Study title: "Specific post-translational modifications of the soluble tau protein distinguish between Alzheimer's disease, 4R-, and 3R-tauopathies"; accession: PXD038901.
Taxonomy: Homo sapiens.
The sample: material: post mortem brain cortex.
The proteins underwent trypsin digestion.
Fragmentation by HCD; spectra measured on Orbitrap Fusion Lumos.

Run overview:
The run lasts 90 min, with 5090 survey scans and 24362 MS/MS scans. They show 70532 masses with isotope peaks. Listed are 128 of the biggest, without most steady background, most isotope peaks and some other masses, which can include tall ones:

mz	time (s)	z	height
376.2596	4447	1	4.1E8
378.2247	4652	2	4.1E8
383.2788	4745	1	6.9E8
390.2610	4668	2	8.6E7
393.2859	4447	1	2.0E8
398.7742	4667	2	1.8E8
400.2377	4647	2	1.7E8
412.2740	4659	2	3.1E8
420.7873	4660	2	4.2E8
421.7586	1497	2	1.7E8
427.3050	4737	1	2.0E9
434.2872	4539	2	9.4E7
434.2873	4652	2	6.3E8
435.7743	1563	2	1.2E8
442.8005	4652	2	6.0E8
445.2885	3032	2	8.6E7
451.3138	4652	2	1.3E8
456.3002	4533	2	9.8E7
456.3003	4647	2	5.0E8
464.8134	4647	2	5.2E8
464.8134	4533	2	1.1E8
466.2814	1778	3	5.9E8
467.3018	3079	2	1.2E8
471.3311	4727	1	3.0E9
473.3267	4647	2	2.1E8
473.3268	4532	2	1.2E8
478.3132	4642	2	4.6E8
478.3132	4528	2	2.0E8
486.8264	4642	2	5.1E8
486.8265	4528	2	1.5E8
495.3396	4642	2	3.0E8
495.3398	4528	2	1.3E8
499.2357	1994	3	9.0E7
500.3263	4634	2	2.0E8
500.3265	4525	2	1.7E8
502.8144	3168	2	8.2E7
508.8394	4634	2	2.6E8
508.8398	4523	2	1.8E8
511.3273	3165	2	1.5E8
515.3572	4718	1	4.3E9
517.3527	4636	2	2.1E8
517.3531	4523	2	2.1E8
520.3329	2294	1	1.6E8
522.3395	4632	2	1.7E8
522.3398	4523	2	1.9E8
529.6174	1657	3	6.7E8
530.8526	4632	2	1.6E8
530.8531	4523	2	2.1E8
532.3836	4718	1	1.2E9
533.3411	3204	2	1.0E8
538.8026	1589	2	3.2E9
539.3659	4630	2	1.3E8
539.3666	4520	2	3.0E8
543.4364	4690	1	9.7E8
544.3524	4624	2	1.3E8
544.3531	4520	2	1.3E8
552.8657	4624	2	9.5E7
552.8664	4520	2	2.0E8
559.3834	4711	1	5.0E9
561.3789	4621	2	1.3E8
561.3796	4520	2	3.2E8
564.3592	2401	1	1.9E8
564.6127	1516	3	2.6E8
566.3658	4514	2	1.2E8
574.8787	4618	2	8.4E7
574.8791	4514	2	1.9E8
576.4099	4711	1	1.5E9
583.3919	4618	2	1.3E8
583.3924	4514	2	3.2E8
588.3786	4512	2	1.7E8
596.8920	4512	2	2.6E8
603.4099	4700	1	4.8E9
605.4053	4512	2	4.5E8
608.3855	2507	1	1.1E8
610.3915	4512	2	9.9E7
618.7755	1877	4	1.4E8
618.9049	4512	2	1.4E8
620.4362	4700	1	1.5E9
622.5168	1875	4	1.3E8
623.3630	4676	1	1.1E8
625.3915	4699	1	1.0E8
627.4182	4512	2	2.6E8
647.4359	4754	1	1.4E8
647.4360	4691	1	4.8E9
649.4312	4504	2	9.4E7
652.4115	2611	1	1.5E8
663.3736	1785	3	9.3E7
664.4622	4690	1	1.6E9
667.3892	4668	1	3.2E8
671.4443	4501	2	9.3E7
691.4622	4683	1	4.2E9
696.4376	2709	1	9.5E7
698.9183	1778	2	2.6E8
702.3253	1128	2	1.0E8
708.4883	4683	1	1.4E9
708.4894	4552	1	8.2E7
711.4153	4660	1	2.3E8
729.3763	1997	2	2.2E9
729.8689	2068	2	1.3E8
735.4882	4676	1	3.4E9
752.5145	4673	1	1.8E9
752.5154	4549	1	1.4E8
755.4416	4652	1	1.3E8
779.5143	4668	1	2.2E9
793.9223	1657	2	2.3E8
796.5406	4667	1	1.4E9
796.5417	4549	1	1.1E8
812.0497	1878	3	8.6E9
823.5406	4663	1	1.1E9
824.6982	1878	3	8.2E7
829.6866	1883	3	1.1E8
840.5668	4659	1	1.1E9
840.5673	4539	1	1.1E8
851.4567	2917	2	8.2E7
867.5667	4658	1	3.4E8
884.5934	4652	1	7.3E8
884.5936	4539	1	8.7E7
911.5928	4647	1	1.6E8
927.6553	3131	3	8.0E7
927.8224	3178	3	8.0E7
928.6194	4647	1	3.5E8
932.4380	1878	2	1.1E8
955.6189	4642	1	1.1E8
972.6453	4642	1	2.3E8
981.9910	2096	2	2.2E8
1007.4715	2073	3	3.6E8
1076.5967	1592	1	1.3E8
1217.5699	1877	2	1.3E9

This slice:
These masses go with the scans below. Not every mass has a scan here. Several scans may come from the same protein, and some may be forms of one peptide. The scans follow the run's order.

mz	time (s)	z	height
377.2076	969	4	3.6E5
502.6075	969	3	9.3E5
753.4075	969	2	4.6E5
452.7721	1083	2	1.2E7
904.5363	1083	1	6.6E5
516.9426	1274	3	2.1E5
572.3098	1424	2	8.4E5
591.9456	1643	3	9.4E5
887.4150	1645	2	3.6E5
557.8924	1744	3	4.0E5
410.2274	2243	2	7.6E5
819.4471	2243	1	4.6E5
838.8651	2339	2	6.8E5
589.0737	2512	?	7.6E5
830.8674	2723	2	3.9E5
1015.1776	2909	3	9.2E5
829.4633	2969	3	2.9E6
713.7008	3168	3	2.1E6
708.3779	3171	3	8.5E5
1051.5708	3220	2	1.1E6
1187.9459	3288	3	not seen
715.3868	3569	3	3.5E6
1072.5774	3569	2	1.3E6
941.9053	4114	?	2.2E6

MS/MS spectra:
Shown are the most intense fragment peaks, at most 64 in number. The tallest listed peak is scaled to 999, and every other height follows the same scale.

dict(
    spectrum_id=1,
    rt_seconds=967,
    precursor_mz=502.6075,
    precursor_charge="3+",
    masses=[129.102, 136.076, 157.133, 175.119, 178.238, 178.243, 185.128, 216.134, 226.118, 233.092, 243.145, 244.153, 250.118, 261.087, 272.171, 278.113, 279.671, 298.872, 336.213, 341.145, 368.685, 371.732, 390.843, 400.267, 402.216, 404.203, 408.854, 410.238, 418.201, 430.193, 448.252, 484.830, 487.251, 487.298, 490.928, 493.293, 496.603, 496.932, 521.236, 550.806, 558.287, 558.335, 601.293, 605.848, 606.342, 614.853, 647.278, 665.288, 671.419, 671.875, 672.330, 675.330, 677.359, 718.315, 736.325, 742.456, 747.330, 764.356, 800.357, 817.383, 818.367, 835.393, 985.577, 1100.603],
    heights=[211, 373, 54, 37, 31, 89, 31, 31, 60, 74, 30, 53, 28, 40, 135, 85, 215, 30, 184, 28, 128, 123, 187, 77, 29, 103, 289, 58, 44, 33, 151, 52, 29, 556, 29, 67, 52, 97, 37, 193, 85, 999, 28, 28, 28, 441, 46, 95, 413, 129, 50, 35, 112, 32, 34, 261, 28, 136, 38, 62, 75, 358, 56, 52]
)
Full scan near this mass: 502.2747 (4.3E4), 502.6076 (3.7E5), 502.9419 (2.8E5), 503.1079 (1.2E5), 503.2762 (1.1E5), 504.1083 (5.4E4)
Suggested sequence: YNKDGSVAIASKPR (99%)
Protein: Succinyl-CoA:3-ketoacid coenzyme A transferase 1, mitochondrial (OXCT1, P55809)
What each peak is:
136.076  Y immonium
157.133  internal-AI-CO
175.119  y1
185.128  internal-AI
216.134  internal-SK
243.145  internal-NK
244.153  y4++
250.118  a2
261.087  b2-NH3
272.171  y2
278.113  b2
279.671  y5++
336.213  y6++
371.732  y7++
400.267  y3
410.238  y12+++
418.201  b8++
448.252  y13+++
487.298  y4
493.293  y10++
496.603  prec-H2O+++
496.932  prec-NH3+++
521.236  b4
550.806  y11++
558.335  y5
605.848  y12-H2O++
606.342  y12-NH3++
614.853  y12++
647.278  b6-H2O
665.288  b6
671.419  y6
671.875  y13++
742.456  y7
747.330  b7-NH3
764.356  b7
817.383  b8-H2O
818.367  b8-NH3
835.393  b8
985.577  y10
1100.603  y11

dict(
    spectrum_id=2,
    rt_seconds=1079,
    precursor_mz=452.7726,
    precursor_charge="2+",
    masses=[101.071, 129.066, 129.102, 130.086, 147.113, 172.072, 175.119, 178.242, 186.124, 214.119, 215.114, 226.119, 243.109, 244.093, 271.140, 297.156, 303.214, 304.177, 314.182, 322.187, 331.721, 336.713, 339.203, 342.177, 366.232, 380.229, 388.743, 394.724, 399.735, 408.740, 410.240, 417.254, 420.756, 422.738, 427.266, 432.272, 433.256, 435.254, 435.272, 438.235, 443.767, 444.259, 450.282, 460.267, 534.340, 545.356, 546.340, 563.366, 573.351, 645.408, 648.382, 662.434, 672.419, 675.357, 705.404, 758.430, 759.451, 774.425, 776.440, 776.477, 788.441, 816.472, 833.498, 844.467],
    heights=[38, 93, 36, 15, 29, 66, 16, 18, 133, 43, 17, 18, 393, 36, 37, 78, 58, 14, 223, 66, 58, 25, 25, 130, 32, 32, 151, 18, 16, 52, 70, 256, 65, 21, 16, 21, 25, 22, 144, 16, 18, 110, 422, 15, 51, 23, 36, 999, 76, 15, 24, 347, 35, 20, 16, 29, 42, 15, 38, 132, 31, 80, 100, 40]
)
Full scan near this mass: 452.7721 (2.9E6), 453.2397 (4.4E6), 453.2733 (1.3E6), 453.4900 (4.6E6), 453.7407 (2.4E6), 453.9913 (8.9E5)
Suggested sequence: AGNVIFRK (99%)
Protein: Succinyl-CoA:3-ketoacid coenzyme A transferase 1, mitochondrial (OXCT1, P55809)
What each peak is:
101.071  a2
129.066  b2
129.102  y1-H2O
130.086  y1-NH3
147.113  y1
172.072  internal-GN
186.124  internal-NV-CO
214.119  internal-NV
215.114  a3
243.109  b3
271.140  internal-GNV
303.214  y2
304.177  internal-FR
314.182  a4
331.721  y5++
342.177  b4
380.229  y6-NH3++
388.743  y6++
408.740  y7-NH3++
417.254  y7++
432.272  y3-H2O
433.256  y3-NH3
438.235  b5-NH3
443.767  prec-H2O++
444.259  prec-NH3++
450.282  y3
545.356  y4-H2O
546.340  y4-NH3
563.366  y4
645.408  y5-NH3
662.434  y5
758.430  b7
759.451  y6-NH3
776.477  y6
816.472  y7-NH3
833.498  y7

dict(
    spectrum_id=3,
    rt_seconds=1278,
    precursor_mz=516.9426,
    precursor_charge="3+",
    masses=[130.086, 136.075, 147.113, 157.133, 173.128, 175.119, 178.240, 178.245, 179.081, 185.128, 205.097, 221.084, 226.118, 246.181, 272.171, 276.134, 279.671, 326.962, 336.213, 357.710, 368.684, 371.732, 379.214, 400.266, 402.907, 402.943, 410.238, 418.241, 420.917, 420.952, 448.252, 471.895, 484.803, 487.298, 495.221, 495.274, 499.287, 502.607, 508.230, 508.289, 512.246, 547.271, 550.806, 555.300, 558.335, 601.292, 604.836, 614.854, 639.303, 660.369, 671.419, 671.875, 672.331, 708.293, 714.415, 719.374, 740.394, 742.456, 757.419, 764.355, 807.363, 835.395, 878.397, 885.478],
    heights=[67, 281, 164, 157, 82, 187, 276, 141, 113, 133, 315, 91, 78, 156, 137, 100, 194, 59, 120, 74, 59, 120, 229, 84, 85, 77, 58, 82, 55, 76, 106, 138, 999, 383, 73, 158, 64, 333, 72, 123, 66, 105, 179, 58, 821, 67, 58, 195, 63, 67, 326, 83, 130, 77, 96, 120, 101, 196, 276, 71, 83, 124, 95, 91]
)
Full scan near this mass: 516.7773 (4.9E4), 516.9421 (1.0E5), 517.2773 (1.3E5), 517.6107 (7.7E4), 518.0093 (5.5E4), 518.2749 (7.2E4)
Relative to scan 1, this peptide measures about 43.01 Da heavier. The peaks in common include scan 1's y6++, y7, y7++, y11++, y12++, y12+++, y13++ and y13+++. Moved by the same mass: that scan's b6 to 708.293, b7 to 807.363, b8 to 878.397.
Suggested sequence: [+43.0058]-YNKDGSVAIASKPR (85%)
Protein: Succinyl-CoA:3-ketoacid coenzyme A transferase 1, mitochondrial (OXCT1, P55809)
What each peak is:
136.075  Y immonium
175.119  y1
179.081  a1
272.171  y2
279.671  y5++
336.213  y6++
371.732  y7++
400.266  y3
410.238  y12+++
448.252  y13+++
487.298  y4
550.806  y11++
558.335  y5
614.854  y12++
671.419  y6
671.875  y13++
708.293  b6
742.456  y7
807.363  b7
878.397  b8

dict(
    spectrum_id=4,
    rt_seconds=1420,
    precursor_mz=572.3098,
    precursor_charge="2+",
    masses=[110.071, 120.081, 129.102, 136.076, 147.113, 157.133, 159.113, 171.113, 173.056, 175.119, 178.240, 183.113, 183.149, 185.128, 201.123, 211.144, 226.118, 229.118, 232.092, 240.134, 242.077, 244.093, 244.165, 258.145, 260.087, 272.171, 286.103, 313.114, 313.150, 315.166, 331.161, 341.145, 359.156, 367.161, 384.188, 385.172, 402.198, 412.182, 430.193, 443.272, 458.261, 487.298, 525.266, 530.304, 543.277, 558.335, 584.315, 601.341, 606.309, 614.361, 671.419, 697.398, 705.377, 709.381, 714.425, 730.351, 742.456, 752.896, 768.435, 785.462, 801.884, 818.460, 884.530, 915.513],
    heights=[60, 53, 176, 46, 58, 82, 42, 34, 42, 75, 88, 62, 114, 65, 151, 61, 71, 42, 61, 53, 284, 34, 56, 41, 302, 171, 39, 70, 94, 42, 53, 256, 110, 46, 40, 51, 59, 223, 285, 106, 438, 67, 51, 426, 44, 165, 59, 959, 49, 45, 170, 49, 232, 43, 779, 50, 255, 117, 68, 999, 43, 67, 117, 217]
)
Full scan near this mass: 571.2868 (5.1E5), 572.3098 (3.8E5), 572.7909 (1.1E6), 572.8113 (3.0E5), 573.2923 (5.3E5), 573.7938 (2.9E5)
Suggested sequence: DGSVAIASK[+43.0058]PR (90%)
Protein: Succinyl-CoA:3-ketoacid coenzyme A transferase 1, mitochondrial (OXCT1, P55809)
What each peak is:
157.133  internal-AI-CO
171.113  internal-VA
173.056  b2
175.119  y1
185.128  internal-AI
232.092  a3
240.134  internal-SVA-H2O
242.077  b3-H2O
258.145  internal-SVA
260.087  b3
272.171  y2
315.166  internal-GSVA
331.161  a4
341.145  b4-H2O
359.156  b4
402.198  a5
412.182  b5-H2O
430.193  b5
443.272  y3
525.266  b6-H2O
530.304  y4
543.277  b6
584.315  y5-NH3
601.341  y5
697.398  y6-NH3
714.425  y6
768.435  y7-NH3
785.462  y7
884.530  y8

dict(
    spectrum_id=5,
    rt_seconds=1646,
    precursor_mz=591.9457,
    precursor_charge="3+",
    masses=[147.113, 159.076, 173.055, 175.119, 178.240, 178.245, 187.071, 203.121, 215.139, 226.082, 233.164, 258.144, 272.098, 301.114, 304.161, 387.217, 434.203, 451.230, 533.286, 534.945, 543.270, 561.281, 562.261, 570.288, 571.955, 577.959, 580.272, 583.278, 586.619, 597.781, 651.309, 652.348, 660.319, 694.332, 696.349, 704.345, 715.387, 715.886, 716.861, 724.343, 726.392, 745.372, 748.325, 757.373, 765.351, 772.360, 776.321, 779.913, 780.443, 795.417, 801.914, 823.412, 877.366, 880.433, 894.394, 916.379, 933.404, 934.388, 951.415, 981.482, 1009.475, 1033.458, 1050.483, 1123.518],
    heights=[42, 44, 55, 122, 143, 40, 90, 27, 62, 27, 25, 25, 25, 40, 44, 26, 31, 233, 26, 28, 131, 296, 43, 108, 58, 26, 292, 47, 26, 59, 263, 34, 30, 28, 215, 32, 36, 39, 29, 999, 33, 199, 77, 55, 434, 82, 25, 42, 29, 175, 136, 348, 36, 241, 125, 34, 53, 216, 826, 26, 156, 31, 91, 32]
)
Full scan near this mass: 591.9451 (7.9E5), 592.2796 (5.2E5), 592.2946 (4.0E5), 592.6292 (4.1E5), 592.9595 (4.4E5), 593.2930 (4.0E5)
Suggested sequence: RMVSSYVGENAEFER (99%)
Protein: Succinyl-CoA:3-ketoacid coenzyme A transferase 1, mitochondrial (OXCT1, P55809)
What each peak is:
159.076  internal-GE-CO
175.119  y1
187.071  internal-GE
301.114  internal-GEN
304.161  y2
387.217  b3
434.203  y3-NH3
451.230  y3
533.286  a5
543.270  b5-H2O
561.281  b5
562.261  b10++
580.272  y4
597.781  b11++
651.309  y5
696.349  a6
724.343  b6
748.325  y6-NH3
765.351  y6
795.417  a7
823.412  b7
877.366  y7-NH3
880.433  b8
894.394  y7
933.404  y8-H2O
934.388  y8-NH3
951.415  y8
981.482  a9
1009.475  b9
1033.458  y9-NH3
1050.483  y9
1123.518  b10

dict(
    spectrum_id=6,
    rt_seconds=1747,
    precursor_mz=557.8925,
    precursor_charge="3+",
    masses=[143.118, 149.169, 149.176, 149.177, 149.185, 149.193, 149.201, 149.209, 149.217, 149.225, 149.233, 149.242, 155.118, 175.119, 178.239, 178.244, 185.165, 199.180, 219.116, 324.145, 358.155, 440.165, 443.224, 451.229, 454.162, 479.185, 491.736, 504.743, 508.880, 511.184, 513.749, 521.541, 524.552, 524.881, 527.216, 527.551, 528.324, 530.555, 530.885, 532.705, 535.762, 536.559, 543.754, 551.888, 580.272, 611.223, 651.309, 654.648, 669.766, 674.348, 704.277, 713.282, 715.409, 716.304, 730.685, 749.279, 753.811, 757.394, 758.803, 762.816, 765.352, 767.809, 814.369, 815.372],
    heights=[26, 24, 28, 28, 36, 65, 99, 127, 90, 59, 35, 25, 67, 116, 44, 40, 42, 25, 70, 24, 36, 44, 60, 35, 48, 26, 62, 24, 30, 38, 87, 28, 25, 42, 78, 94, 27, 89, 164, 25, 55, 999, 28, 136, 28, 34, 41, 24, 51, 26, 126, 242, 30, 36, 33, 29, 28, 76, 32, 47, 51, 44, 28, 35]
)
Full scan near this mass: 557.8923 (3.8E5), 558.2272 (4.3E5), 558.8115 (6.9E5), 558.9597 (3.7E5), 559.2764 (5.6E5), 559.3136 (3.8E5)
Relative to scan 5, the neutral mass is about 102.16 Da lighter. Recurring here: scan 5's y1, y3, y4, y5 and y6.
Suggested sequence: M[+15.9949]VSSYVGENAEFER, carrying a calcium ion in place of two protons (+37.947 Da) at an undetermined site (90%)
Protein: Succinyl-CoA:3-ketoacid coenzyme A transferase 1, mitochondrial (OXCT1, P55809)
What each peak is:
175.119  y1
219.116  a2
451.229  y3
508.880  y13+++
536.559  prec-CH4SO+++
551.888  prec-H2O+++
580.272  y4
651.309  y5
669.766  y11++
704.277  y12-H2O++
713.282  y12++
753.811  y13-H2O++
762.816  y13++
765.352  y6

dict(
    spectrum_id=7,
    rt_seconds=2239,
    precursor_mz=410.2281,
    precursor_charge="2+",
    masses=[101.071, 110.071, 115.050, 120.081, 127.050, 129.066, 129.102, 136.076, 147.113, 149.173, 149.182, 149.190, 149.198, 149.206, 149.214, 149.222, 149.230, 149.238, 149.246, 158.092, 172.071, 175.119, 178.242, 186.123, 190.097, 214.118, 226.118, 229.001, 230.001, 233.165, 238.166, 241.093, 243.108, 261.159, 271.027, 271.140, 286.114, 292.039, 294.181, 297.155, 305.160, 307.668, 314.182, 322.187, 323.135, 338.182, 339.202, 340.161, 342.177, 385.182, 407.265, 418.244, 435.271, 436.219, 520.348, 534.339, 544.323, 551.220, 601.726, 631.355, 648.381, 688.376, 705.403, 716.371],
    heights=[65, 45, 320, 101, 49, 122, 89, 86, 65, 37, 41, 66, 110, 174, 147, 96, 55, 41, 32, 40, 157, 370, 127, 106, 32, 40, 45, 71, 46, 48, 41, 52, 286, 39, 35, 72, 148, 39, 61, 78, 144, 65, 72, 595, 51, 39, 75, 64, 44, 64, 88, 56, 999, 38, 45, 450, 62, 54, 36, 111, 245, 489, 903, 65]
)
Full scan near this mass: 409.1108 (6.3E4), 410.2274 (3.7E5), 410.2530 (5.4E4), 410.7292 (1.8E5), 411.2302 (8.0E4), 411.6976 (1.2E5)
Suggested sequence: [+43.0058]-AGNVIFR (90%)
Protein: Succinyl-CoA:3-ketoacid coenzyme A transferase 1, mitochondrial (OXCT1, P55809)
What each peak is:
115.050  b1
120.081  F immonium
158.092  y1-NH3
172.071  b2
175.119  y1
186.123  internal-NV-CO
214.118  internal-NV
233.165  internal-IF-CO
261.159  internal-IF
271.140  internal-GNV
286.114  b3
305.160  y2-NH3
322.187  y2
385.182  b4
418.244  y3-NH3
435.271  y3
534.339  y4
631.355  y5-NH3
648.381  y5
688.376  y6-NH3
705.403  y6

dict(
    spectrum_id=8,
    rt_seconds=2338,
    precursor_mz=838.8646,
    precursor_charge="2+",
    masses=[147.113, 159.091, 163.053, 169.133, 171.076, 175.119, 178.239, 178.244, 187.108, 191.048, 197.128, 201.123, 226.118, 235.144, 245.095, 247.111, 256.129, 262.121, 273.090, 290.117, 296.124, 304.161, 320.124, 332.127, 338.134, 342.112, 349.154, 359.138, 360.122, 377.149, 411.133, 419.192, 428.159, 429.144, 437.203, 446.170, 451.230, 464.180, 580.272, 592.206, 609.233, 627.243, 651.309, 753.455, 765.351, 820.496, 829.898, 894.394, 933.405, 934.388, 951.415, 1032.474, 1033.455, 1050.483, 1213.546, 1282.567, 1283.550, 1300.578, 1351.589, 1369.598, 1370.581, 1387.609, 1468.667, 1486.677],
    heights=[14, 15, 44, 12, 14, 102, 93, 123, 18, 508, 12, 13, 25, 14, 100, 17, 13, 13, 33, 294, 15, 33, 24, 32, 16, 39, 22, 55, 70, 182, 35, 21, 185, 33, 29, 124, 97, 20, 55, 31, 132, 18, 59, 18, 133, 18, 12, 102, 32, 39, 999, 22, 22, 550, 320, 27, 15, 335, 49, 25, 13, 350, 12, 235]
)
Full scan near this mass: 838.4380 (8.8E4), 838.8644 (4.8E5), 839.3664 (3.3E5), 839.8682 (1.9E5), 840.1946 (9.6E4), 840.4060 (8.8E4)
Relative to scan 6, this peptide measures about 5.06 Da heavier. The peaks in common include that scan's y1, y3, y4, y5 and y6.
Suggested sequence: [+43.0058]-M[+15.9949]VSSYVGENAEFER (90%)
Protein: Succinyl-CoA:3-ketoacid coenzyme A transferase 1, mitochondrial (OXCT1, P55809)
What each peak is:
163.053  a1
175.119  y1
187.108  internal-VS
191.048  b1
226.118  b2-CH4SO
262.121  a2
290.117  b2
304.161  y2
320.124  internal-SSY-H2O
338.134  internal-SSY
349.154  a3
359.138  b3-H2O
377.149  b3
437.203  internal-VSSY
446.170  b4-H2O
451.230  y3
464.180  b4
580.272  y4
609.233  b5-H2O
627.243  b5
651.309  y5
765.351  y6
894.394  y7
933.405  y8-H2O
934.388  y8-NH3
951.415  y8
1032.474  y9-H2O
1033.455  y9-NH3
1050.483  y9
1213.546  y10
1282.567  y11-H2O
1283.550  y11-NH3
1300.578  y11
1369.598  y12-H2O
1370.581  y12-NH3
1387.609  y12
1468.667  y13-H2O
1486.677  y13

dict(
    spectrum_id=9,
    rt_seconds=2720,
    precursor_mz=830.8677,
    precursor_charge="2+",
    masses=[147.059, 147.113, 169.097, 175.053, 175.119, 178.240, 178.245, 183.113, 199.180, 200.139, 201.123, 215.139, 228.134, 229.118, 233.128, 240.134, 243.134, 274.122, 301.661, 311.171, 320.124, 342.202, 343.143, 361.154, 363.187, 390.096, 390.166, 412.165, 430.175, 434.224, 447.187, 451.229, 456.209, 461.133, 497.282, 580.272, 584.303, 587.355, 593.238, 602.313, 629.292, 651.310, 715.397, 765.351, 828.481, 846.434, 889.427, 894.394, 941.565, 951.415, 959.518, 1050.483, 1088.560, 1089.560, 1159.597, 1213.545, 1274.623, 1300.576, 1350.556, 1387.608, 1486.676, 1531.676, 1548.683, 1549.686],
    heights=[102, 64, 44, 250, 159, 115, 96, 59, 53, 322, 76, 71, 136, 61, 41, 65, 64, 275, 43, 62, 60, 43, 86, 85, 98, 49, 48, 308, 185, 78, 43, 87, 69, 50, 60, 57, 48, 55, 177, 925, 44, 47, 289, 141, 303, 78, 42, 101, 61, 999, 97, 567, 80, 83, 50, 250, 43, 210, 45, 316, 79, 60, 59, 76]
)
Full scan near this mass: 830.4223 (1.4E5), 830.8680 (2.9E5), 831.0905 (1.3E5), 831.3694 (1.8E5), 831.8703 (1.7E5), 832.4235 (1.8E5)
Relative to scan 8, the neutral mass is about 15.99 Da lighter. Shared peaks include that scan's y6, y7, y8, y9, y10, y11, y12 and y13. Moved by the same mass: scan 8's b1 to 175.053, b2 to 274.122, b3 to 361.154.
Suggested sequence: [+43.0058]-MVSSYVGENAEFER (90%)
Protein: Succinyl-CoA:3-ketoacid coenzyme A transferase 1, mitochondrial (OXCT1, P55809)
What each peak is:
147.059  a1
175.053  b1
175.119  y1
274.122  b2
343.143  b3-H2O
361.154  b3
430.175  b4-H2O
451.229  y3
580.272  y4
593.238  b5-H2O
651.310  y5
765.351  y6
894.394  y7
951.415  y8
1050.483  y9
1213.545  y10
1300.576  y11
1387.608  y12
1486.676  y13

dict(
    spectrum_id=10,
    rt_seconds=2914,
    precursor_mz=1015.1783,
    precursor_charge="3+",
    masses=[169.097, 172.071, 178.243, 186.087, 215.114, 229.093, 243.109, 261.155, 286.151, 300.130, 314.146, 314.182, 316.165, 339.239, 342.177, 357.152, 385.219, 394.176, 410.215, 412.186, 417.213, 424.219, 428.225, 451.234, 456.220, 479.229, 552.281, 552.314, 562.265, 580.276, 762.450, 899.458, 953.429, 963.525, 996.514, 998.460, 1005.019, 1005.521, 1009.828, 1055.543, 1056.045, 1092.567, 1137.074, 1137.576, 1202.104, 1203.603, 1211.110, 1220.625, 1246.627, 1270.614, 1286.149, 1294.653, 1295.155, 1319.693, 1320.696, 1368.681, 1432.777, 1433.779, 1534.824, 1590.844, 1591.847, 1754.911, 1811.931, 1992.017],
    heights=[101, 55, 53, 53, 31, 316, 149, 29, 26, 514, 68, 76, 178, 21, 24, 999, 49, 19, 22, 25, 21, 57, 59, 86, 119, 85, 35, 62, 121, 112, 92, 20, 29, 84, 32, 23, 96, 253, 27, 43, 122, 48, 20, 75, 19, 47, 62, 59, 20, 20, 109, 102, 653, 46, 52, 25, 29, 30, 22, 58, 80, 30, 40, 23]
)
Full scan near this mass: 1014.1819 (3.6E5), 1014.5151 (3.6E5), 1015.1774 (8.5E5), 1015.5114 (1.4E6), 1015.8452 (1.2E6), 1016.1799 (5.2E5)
Suggested sequence: [+43.0058]-AGGAGVPAFYTPTGYGTLVQEGGSPIKYNK (90%)
Protein: Succinyl-CoA:3-ketoacid coenzyme A transferase 1, mitochondrial (OXCT1, P55809)
What each peak is:
169.097  internal-PA
172.071  b2
186.087  internal-GGA
229.093  b3
243.109  internal-GGAG
261.155  y2
300.130  b4
316.165  internal-PAF
339.239  internal-PIK
357.152  b5
394.176  internal-FYT-H2O
412.186  internal-FYT
424.219  y3
428.225  a6
456.220  b6
479.229  internal-PAFY
552.314  y4
580.276  internal-PAFYT
762.450  y6
963.525  y9
996.514  y19-NH3++
1005.019  y19++
1055.543  y20++
1092.567  y10
1137.074  y21++
1202.104  y22-NH3++
1203.603  y11-NH3
1220.625  y11
1286.149  y24-NH3++
1294.653  y24++
1319.693  y12
1320.696  y12 isotope
1432.777  y13
1433.779  y13 isotope
1590.844  y15
1591.847  y15 isotope
1992.017  y19-NH3

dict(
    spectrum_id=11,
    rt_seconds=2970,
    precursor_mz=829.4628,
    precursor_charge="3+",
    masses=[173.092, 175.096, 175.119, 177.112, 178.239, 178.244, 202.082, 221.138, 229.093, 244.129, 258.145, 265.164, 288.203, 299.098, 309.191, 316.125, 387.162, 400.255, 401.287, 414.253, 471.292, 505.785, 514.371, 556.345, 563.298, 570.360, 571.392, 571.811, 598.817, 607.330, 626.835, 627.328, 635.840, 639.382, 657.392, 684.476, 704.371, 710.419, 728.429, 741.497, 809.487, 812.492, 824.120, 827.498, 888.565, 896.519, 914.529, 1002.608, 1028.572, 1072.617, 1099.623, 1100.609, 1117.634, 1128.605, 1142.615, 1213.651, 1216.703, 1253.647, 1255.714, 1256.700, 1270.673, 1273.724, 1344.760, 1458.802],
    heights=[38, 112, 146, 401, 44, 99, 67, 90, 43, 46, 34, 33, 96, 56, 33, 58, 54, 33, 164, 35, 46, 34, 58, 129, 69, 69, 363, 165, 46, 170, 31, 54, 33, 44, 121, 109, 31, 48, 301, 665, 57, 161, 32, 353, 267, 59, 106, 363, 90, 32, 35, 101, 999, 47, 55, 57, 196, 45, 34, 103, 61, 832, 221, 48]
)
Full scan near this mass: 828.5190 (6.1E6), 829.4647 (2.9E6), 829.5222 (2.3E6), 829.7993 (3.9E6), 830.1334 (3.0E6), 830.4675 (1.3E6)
Suggested sequence: TGVKGLTAVSNNAGVDNFGLGLLLR (99%)
Protein: Succinyl-CoA:3-ketoacid coenzyme A transferase 1, mitochondrial (OXCT1, P55809)
What each peak is:
173.092  internal-TA
175.119  y1
202.082  internal-SN
229.093  internal-NN
258.145  b3
288.203  y2
316.125  internal-SNN
387.162  internal-SNNA
400.255  internal-KGLT
401.287  y3
414.253  b9++
505.785  b11-H2O++
514.371  y4
556.345  b6
563.298  b12-NH3++
571.392  y5
571.811  b12++
598.817  b13-NH3++
607.330  b13++
626.835  b14-H2O++
627.328  b14-NH3++
635.840  b14++
639.382  b7-H2O
657.392  b7
684.476  y6
710.419  b8-H2O
728.429  b8
741.497  y7
809.487  b9-H2O
827.498  b9
888.565  y8
896.519  b10-H2O
914.529  b10
1002.608  y9
1028.572  b11
1099.623  y10-H2O
1100.609  y10-NH3
1117.634  y10
1142.615  b12
1213.651  b13
1216.703  y11
1253.647  b14-NH3
1255.714  y12-H2O
1256.700  y12-NH3
1270.673  b14
1273.724  y12
1344.760  y13
1458.802  y14

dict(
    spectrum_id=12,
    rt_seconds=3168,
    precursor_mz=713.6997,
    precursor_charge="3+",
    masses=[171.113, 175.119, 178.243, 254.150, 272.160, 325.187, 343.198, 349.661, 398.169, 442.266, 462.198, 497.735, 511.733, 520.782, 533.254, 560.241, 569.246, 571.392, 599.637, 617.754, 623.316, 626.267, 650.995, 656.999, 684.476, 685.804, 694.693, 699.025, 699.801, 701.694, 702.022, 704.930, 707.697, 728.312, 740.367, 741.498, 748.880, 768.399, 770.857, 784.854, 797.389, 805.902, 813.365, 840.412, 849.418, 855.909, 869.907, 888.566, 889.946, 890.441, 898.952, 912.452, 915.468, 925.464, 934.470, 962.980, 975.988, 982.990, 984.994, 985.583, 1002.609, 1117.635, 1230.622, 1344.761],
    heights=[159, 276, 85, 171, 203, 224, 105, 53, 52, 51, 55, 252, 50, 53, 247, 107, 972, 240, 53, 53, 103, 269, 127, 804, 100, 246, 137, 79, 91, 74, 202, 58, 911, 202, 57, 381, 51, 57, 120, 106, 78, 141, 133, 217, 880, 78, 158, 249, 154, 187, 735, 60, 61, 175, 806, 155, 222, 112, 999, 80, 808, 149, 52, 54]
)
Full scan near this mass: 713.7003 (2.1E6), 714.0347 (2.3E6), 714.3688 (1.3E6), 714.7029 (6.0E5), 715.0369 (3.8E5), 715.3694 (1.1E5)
Suggested sequence: unidentified

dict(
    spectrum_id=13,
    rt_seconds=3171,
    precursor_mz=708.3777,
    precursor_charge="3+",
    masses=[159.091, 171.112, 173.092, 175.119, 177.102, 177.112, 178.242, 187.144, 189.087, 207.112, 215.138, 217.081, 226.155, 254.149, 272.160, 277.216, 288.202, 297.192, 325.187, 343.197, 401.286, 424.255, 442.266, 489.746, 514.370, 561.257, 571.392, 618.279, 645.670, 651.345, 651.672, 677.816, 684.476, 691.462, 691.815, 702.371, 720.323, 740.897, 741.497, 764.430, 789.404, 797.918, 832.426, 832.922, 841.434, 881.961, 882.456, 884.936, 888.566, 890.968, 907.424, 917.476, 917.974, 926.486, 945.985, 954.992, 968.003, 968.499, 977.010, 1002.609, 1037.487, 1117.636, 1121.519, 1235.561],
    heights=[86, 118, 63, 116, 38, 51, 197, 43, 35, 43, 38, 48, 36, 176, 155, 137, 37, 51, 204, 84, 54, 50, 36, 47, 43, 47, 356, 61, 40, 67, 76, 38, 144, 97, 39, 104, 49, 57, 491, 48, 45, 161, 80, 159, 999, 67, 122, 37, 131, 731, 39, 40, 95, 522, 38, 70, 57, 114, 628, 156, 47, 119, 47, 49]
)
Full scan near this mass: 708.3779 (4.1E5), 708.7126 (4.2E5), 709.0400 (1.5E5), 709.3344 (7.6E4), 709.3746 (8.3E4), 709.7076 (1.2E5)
Suggested sequence: not identified

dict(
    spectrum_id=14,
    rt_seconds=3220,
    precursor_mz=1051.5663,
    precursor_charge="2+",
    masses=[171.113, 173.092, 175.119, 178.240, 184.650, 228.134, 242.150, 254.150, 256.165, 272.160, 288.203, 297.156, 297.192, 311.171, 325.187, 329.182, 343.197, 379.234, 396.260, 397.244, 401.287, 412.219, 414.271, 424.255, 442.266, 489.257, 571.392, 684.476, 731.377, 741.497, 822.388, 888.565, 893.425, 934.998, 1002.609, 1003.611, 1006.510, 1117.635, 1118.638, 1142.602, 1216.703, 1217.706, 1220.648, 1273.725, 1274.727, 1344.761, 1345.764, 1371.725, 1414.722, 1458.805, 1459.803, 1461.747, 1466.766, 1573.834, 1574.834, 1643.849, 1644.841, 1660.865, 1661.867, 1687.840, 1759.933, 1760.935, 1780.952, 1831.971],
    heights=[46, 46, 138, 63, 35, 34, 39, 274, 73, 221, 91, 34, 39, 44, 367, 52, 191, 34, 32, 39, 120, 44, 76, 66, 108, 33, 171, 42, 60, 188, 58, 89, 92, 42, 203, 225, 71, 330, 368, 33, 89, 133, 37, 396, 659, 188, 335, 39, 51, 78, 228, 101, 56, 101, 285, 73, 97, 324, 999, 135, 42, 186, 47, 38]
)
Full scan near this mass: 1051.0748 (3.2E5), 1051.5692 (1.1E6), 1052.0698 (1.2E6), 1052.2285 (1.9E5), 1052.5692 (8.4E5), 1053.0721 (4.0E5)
Against scan 11, this peptide measures about 384.25 Da lighter. The peaks in common include scan 11's y7, y8, y9, y10, y11, y12, y13 and y14.
Suggested sequence: GLTAVSN[+0.9840]NAGVDNFGLGLLLR (50%); or GLTAVSNN[+0.9840]AGVDNFGLGLLLR (50%)
The doubt is over which residue is modified.
Protein: Succinyl-CoA:3-ketoacid coenzyme A transferase 1, mitochondrial (OXCT1, P55809)
What each peak is, assuming the first:
171.113  b2
173.092  internal-TA
175.119  y1
228.134  internal-AGV
254.150  b3-H2O
272.160  b3
288.203  y2
325.187  b4-H2O
343.197  b4
401.287  y3
414.271  a5
424.255  b5-H2O
442.266  b5
571.392  y5
684.476  y6
741.497  y7
888.565  y8
1002.609  y9
1003.611  y9 isotope
1117.635  y10
1118.638  y10 isotope
1216.703  y11
1217.706  y11 isotope
1273.725  y12
1344.761  y13
1458.805  y14
1573.834  y15
1643.849  y16-NH3
1644.841  y16-NH3 isotope
1660.865  y16
1759.933  y17

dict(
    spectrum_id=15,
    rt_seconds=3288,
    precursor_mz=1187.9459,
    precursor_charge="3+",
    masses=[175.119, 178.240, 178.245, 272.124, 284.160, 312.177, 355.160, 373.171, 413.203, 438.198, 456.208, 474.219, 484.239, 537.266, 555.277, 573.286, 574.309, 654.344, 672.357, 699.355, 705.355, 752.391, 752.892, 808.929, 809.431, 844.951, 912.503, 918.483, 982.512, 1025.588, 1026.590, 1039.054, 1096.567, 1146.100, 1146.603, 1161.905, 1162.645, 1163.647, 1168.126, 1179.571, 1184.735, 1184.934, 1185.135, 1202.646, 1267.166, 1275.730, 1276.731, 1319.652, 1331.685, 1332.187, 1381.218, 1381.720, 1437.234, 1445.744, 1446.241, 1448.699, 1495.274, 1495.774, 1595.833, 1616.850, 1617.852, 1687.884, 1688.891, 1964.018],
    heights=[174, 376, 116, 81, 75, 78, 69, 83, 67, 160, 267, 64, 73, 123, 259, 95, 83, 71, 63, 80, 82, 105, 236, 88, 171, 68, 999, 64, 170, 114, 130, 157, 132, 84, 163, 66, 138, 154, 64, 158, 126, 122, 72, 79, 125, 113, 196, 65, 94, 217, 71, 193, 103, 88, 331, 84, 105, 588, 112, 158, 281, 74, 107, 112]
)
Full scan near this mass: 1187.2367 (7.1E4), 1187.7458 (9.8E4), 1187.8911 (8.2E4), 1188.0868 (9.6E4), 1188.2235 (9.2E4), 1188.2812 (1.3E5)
Suggested sequence: not identified

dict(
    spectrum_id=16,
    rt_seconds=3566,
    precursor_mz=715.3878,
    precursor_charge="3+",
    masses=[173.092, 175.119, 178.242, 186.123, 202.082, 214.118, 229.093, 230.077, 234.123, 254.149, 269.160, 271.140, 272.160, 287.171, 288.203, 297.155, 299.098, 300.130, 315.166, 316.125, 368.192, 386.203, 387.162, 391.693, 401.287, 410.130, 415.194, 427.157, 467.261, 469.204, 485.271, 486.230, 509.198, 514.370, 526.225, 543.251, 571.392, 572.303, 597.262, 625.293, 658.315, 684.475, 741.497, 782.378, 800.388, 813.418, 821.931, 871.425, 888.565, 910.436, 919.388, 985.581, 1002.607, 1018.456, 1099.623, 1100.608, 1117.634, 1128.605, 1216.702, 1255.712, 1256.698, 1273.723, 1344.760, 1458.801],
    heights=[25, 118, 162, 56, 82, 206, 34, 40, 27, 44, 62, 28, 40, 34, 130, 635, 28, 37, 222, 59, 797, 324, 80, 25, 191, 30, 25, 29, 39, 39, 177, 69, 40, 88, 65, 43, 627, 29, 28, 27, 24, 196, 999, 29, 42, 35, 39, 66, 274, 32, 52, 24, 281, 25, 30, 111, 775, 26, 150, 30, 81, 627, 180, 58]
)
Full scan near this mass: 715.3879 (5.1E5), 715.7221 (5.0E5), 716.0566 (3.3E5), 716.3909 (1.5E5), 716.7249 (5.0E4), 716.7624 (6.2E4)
Compared with scan 11, the neutral mass is about 342.23 Da lighter. Recurring here: that scan's y7, y8, y9, y10, y11, y12, y13 and y14. Shifted by that mass: scan 11's b6 to 214.118 (b2 here), b7 to 315.166 (b3 here), b8 to 386.203 (b4 here), b9 to 485.271 (b5 here), b10 to 572.303 (b6 here).
Suggested sequence: [+43.0058]-GLTAVSNNAGVDNFGLGLLLR (85%)
Protein: Succinyl-CoA:3-ketoacid coenzyme A transferase 1, mitochondrial (OXCT1, P55809)
What each peak is:
173.092  internal-TA
175.119  y1
186.123  a2
202.082  internal-SN
214.118  b2
229.093  internal-NN
230.077  internal-DN
254.149  internal-TAV-H2O
272.160  internal-TAV
287.171  a3
288.203  y2
297.155  b3-H2O
300.130  internal-NNA
315.166  b3
316.125  internal-SNN
368.192  b4-H2O
386.203  b4
387.162  internal-SNNA
401.287  y3
415.194  internal-VSNN
467.261  b5-H2O
485.271  b5
514.370  y4
571.392  y5
572.303  b6
684.475  y6
741.497  y7
782.378  b8-H2O
800.388  b8
821.931  y16-NH3++
871.425  b9
888.565  y8
910.436  b10-H2O
985.581  y9-NH3
1002.607  y9
1099.623  y10-H2O
1100.608  y10-NH3
1117.634  y10
1216.702  y11
1255.712  y12-H2O
1256.698  y12-NH3
1273.723  y12
1344.760  y13
1458.801  y14

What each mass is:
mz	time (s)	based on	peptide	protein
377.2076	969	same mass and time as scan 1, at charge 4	YNKDGSVAIASKPR	OXCT1
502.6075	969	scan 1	YNKDGSVAIASKPR	OXCT1
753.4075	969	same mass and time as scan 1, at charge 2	YNKDGSVAIASKPR	OXCT1
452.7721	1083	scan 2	AGNVIFRK	OXCT1
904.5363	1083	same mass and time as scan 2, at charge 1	AGNVIFRK	OXCT1
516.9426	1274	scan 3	[+43.0058]-YNKDGSVAIASKPR	OXCT1
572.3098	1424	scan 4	DGSVAIASK[+43.0058]PR	OXCT1
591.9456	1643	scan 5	RMVSSYVGENAEFER	OXCT1
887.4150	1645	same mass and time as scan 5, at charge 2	RMVSSYVGENAEFER	OXCT1
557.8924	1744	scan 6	M[+15.9949]VSSYVGENAEFER and a calcium ion in place of two protons (+37.947 Da), position not fixed by the fragments	OXCT1
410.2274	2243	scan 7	[+43.0058]-AGNVIFR	OXCT1
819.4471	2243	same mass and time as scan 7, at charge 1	[+43.0058]-AGNVIFR	OXCT1
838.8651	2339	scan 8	[+43.0058]-M[+15.9949]VSSYVGENAEFER	OXCT1
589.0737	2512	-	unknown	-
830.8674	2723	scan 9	[+43.0058]-MVSSYVGENAEFER	OXCT1
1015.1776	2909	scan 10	[+43.0058]-AGGAGVPAFYTPTGYGTLVQEGGSPIKYNK	OXCT1
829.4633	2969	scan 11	TGVKGLTAVSNNAGVDNFGLGLLLR	OXCT1
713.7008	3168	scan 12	unknown	-
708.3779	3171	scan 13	unknown	-
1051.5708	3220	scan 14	GLTAVSN[+0.9840]NAGVDNFGLGLLLR (site uncertain)	OXCT1
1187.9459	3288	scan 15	unknown	-
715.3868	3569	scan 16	[+43.0058]-GLTAVSNNAGVDNFGLGLLLR	OXCT1
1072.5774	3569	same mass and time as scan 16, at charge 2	[+43.0058]-GLTAVSNNAGVDNFGLGLLLR	OXCT1
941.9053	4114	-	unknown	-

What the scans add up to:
- Scans 1, 2, 3, 4, 5, 6, 7, 8, 9, 10, 11, 14 and 16: 9 peptides of Succinyl-CoA:3-ketoacid coenzyme A transferase 1, mitochondrial (OXCT1, P55809). These scans cover residues 80-104, 110-124, 147-187 and 218-225 of its 520 residues.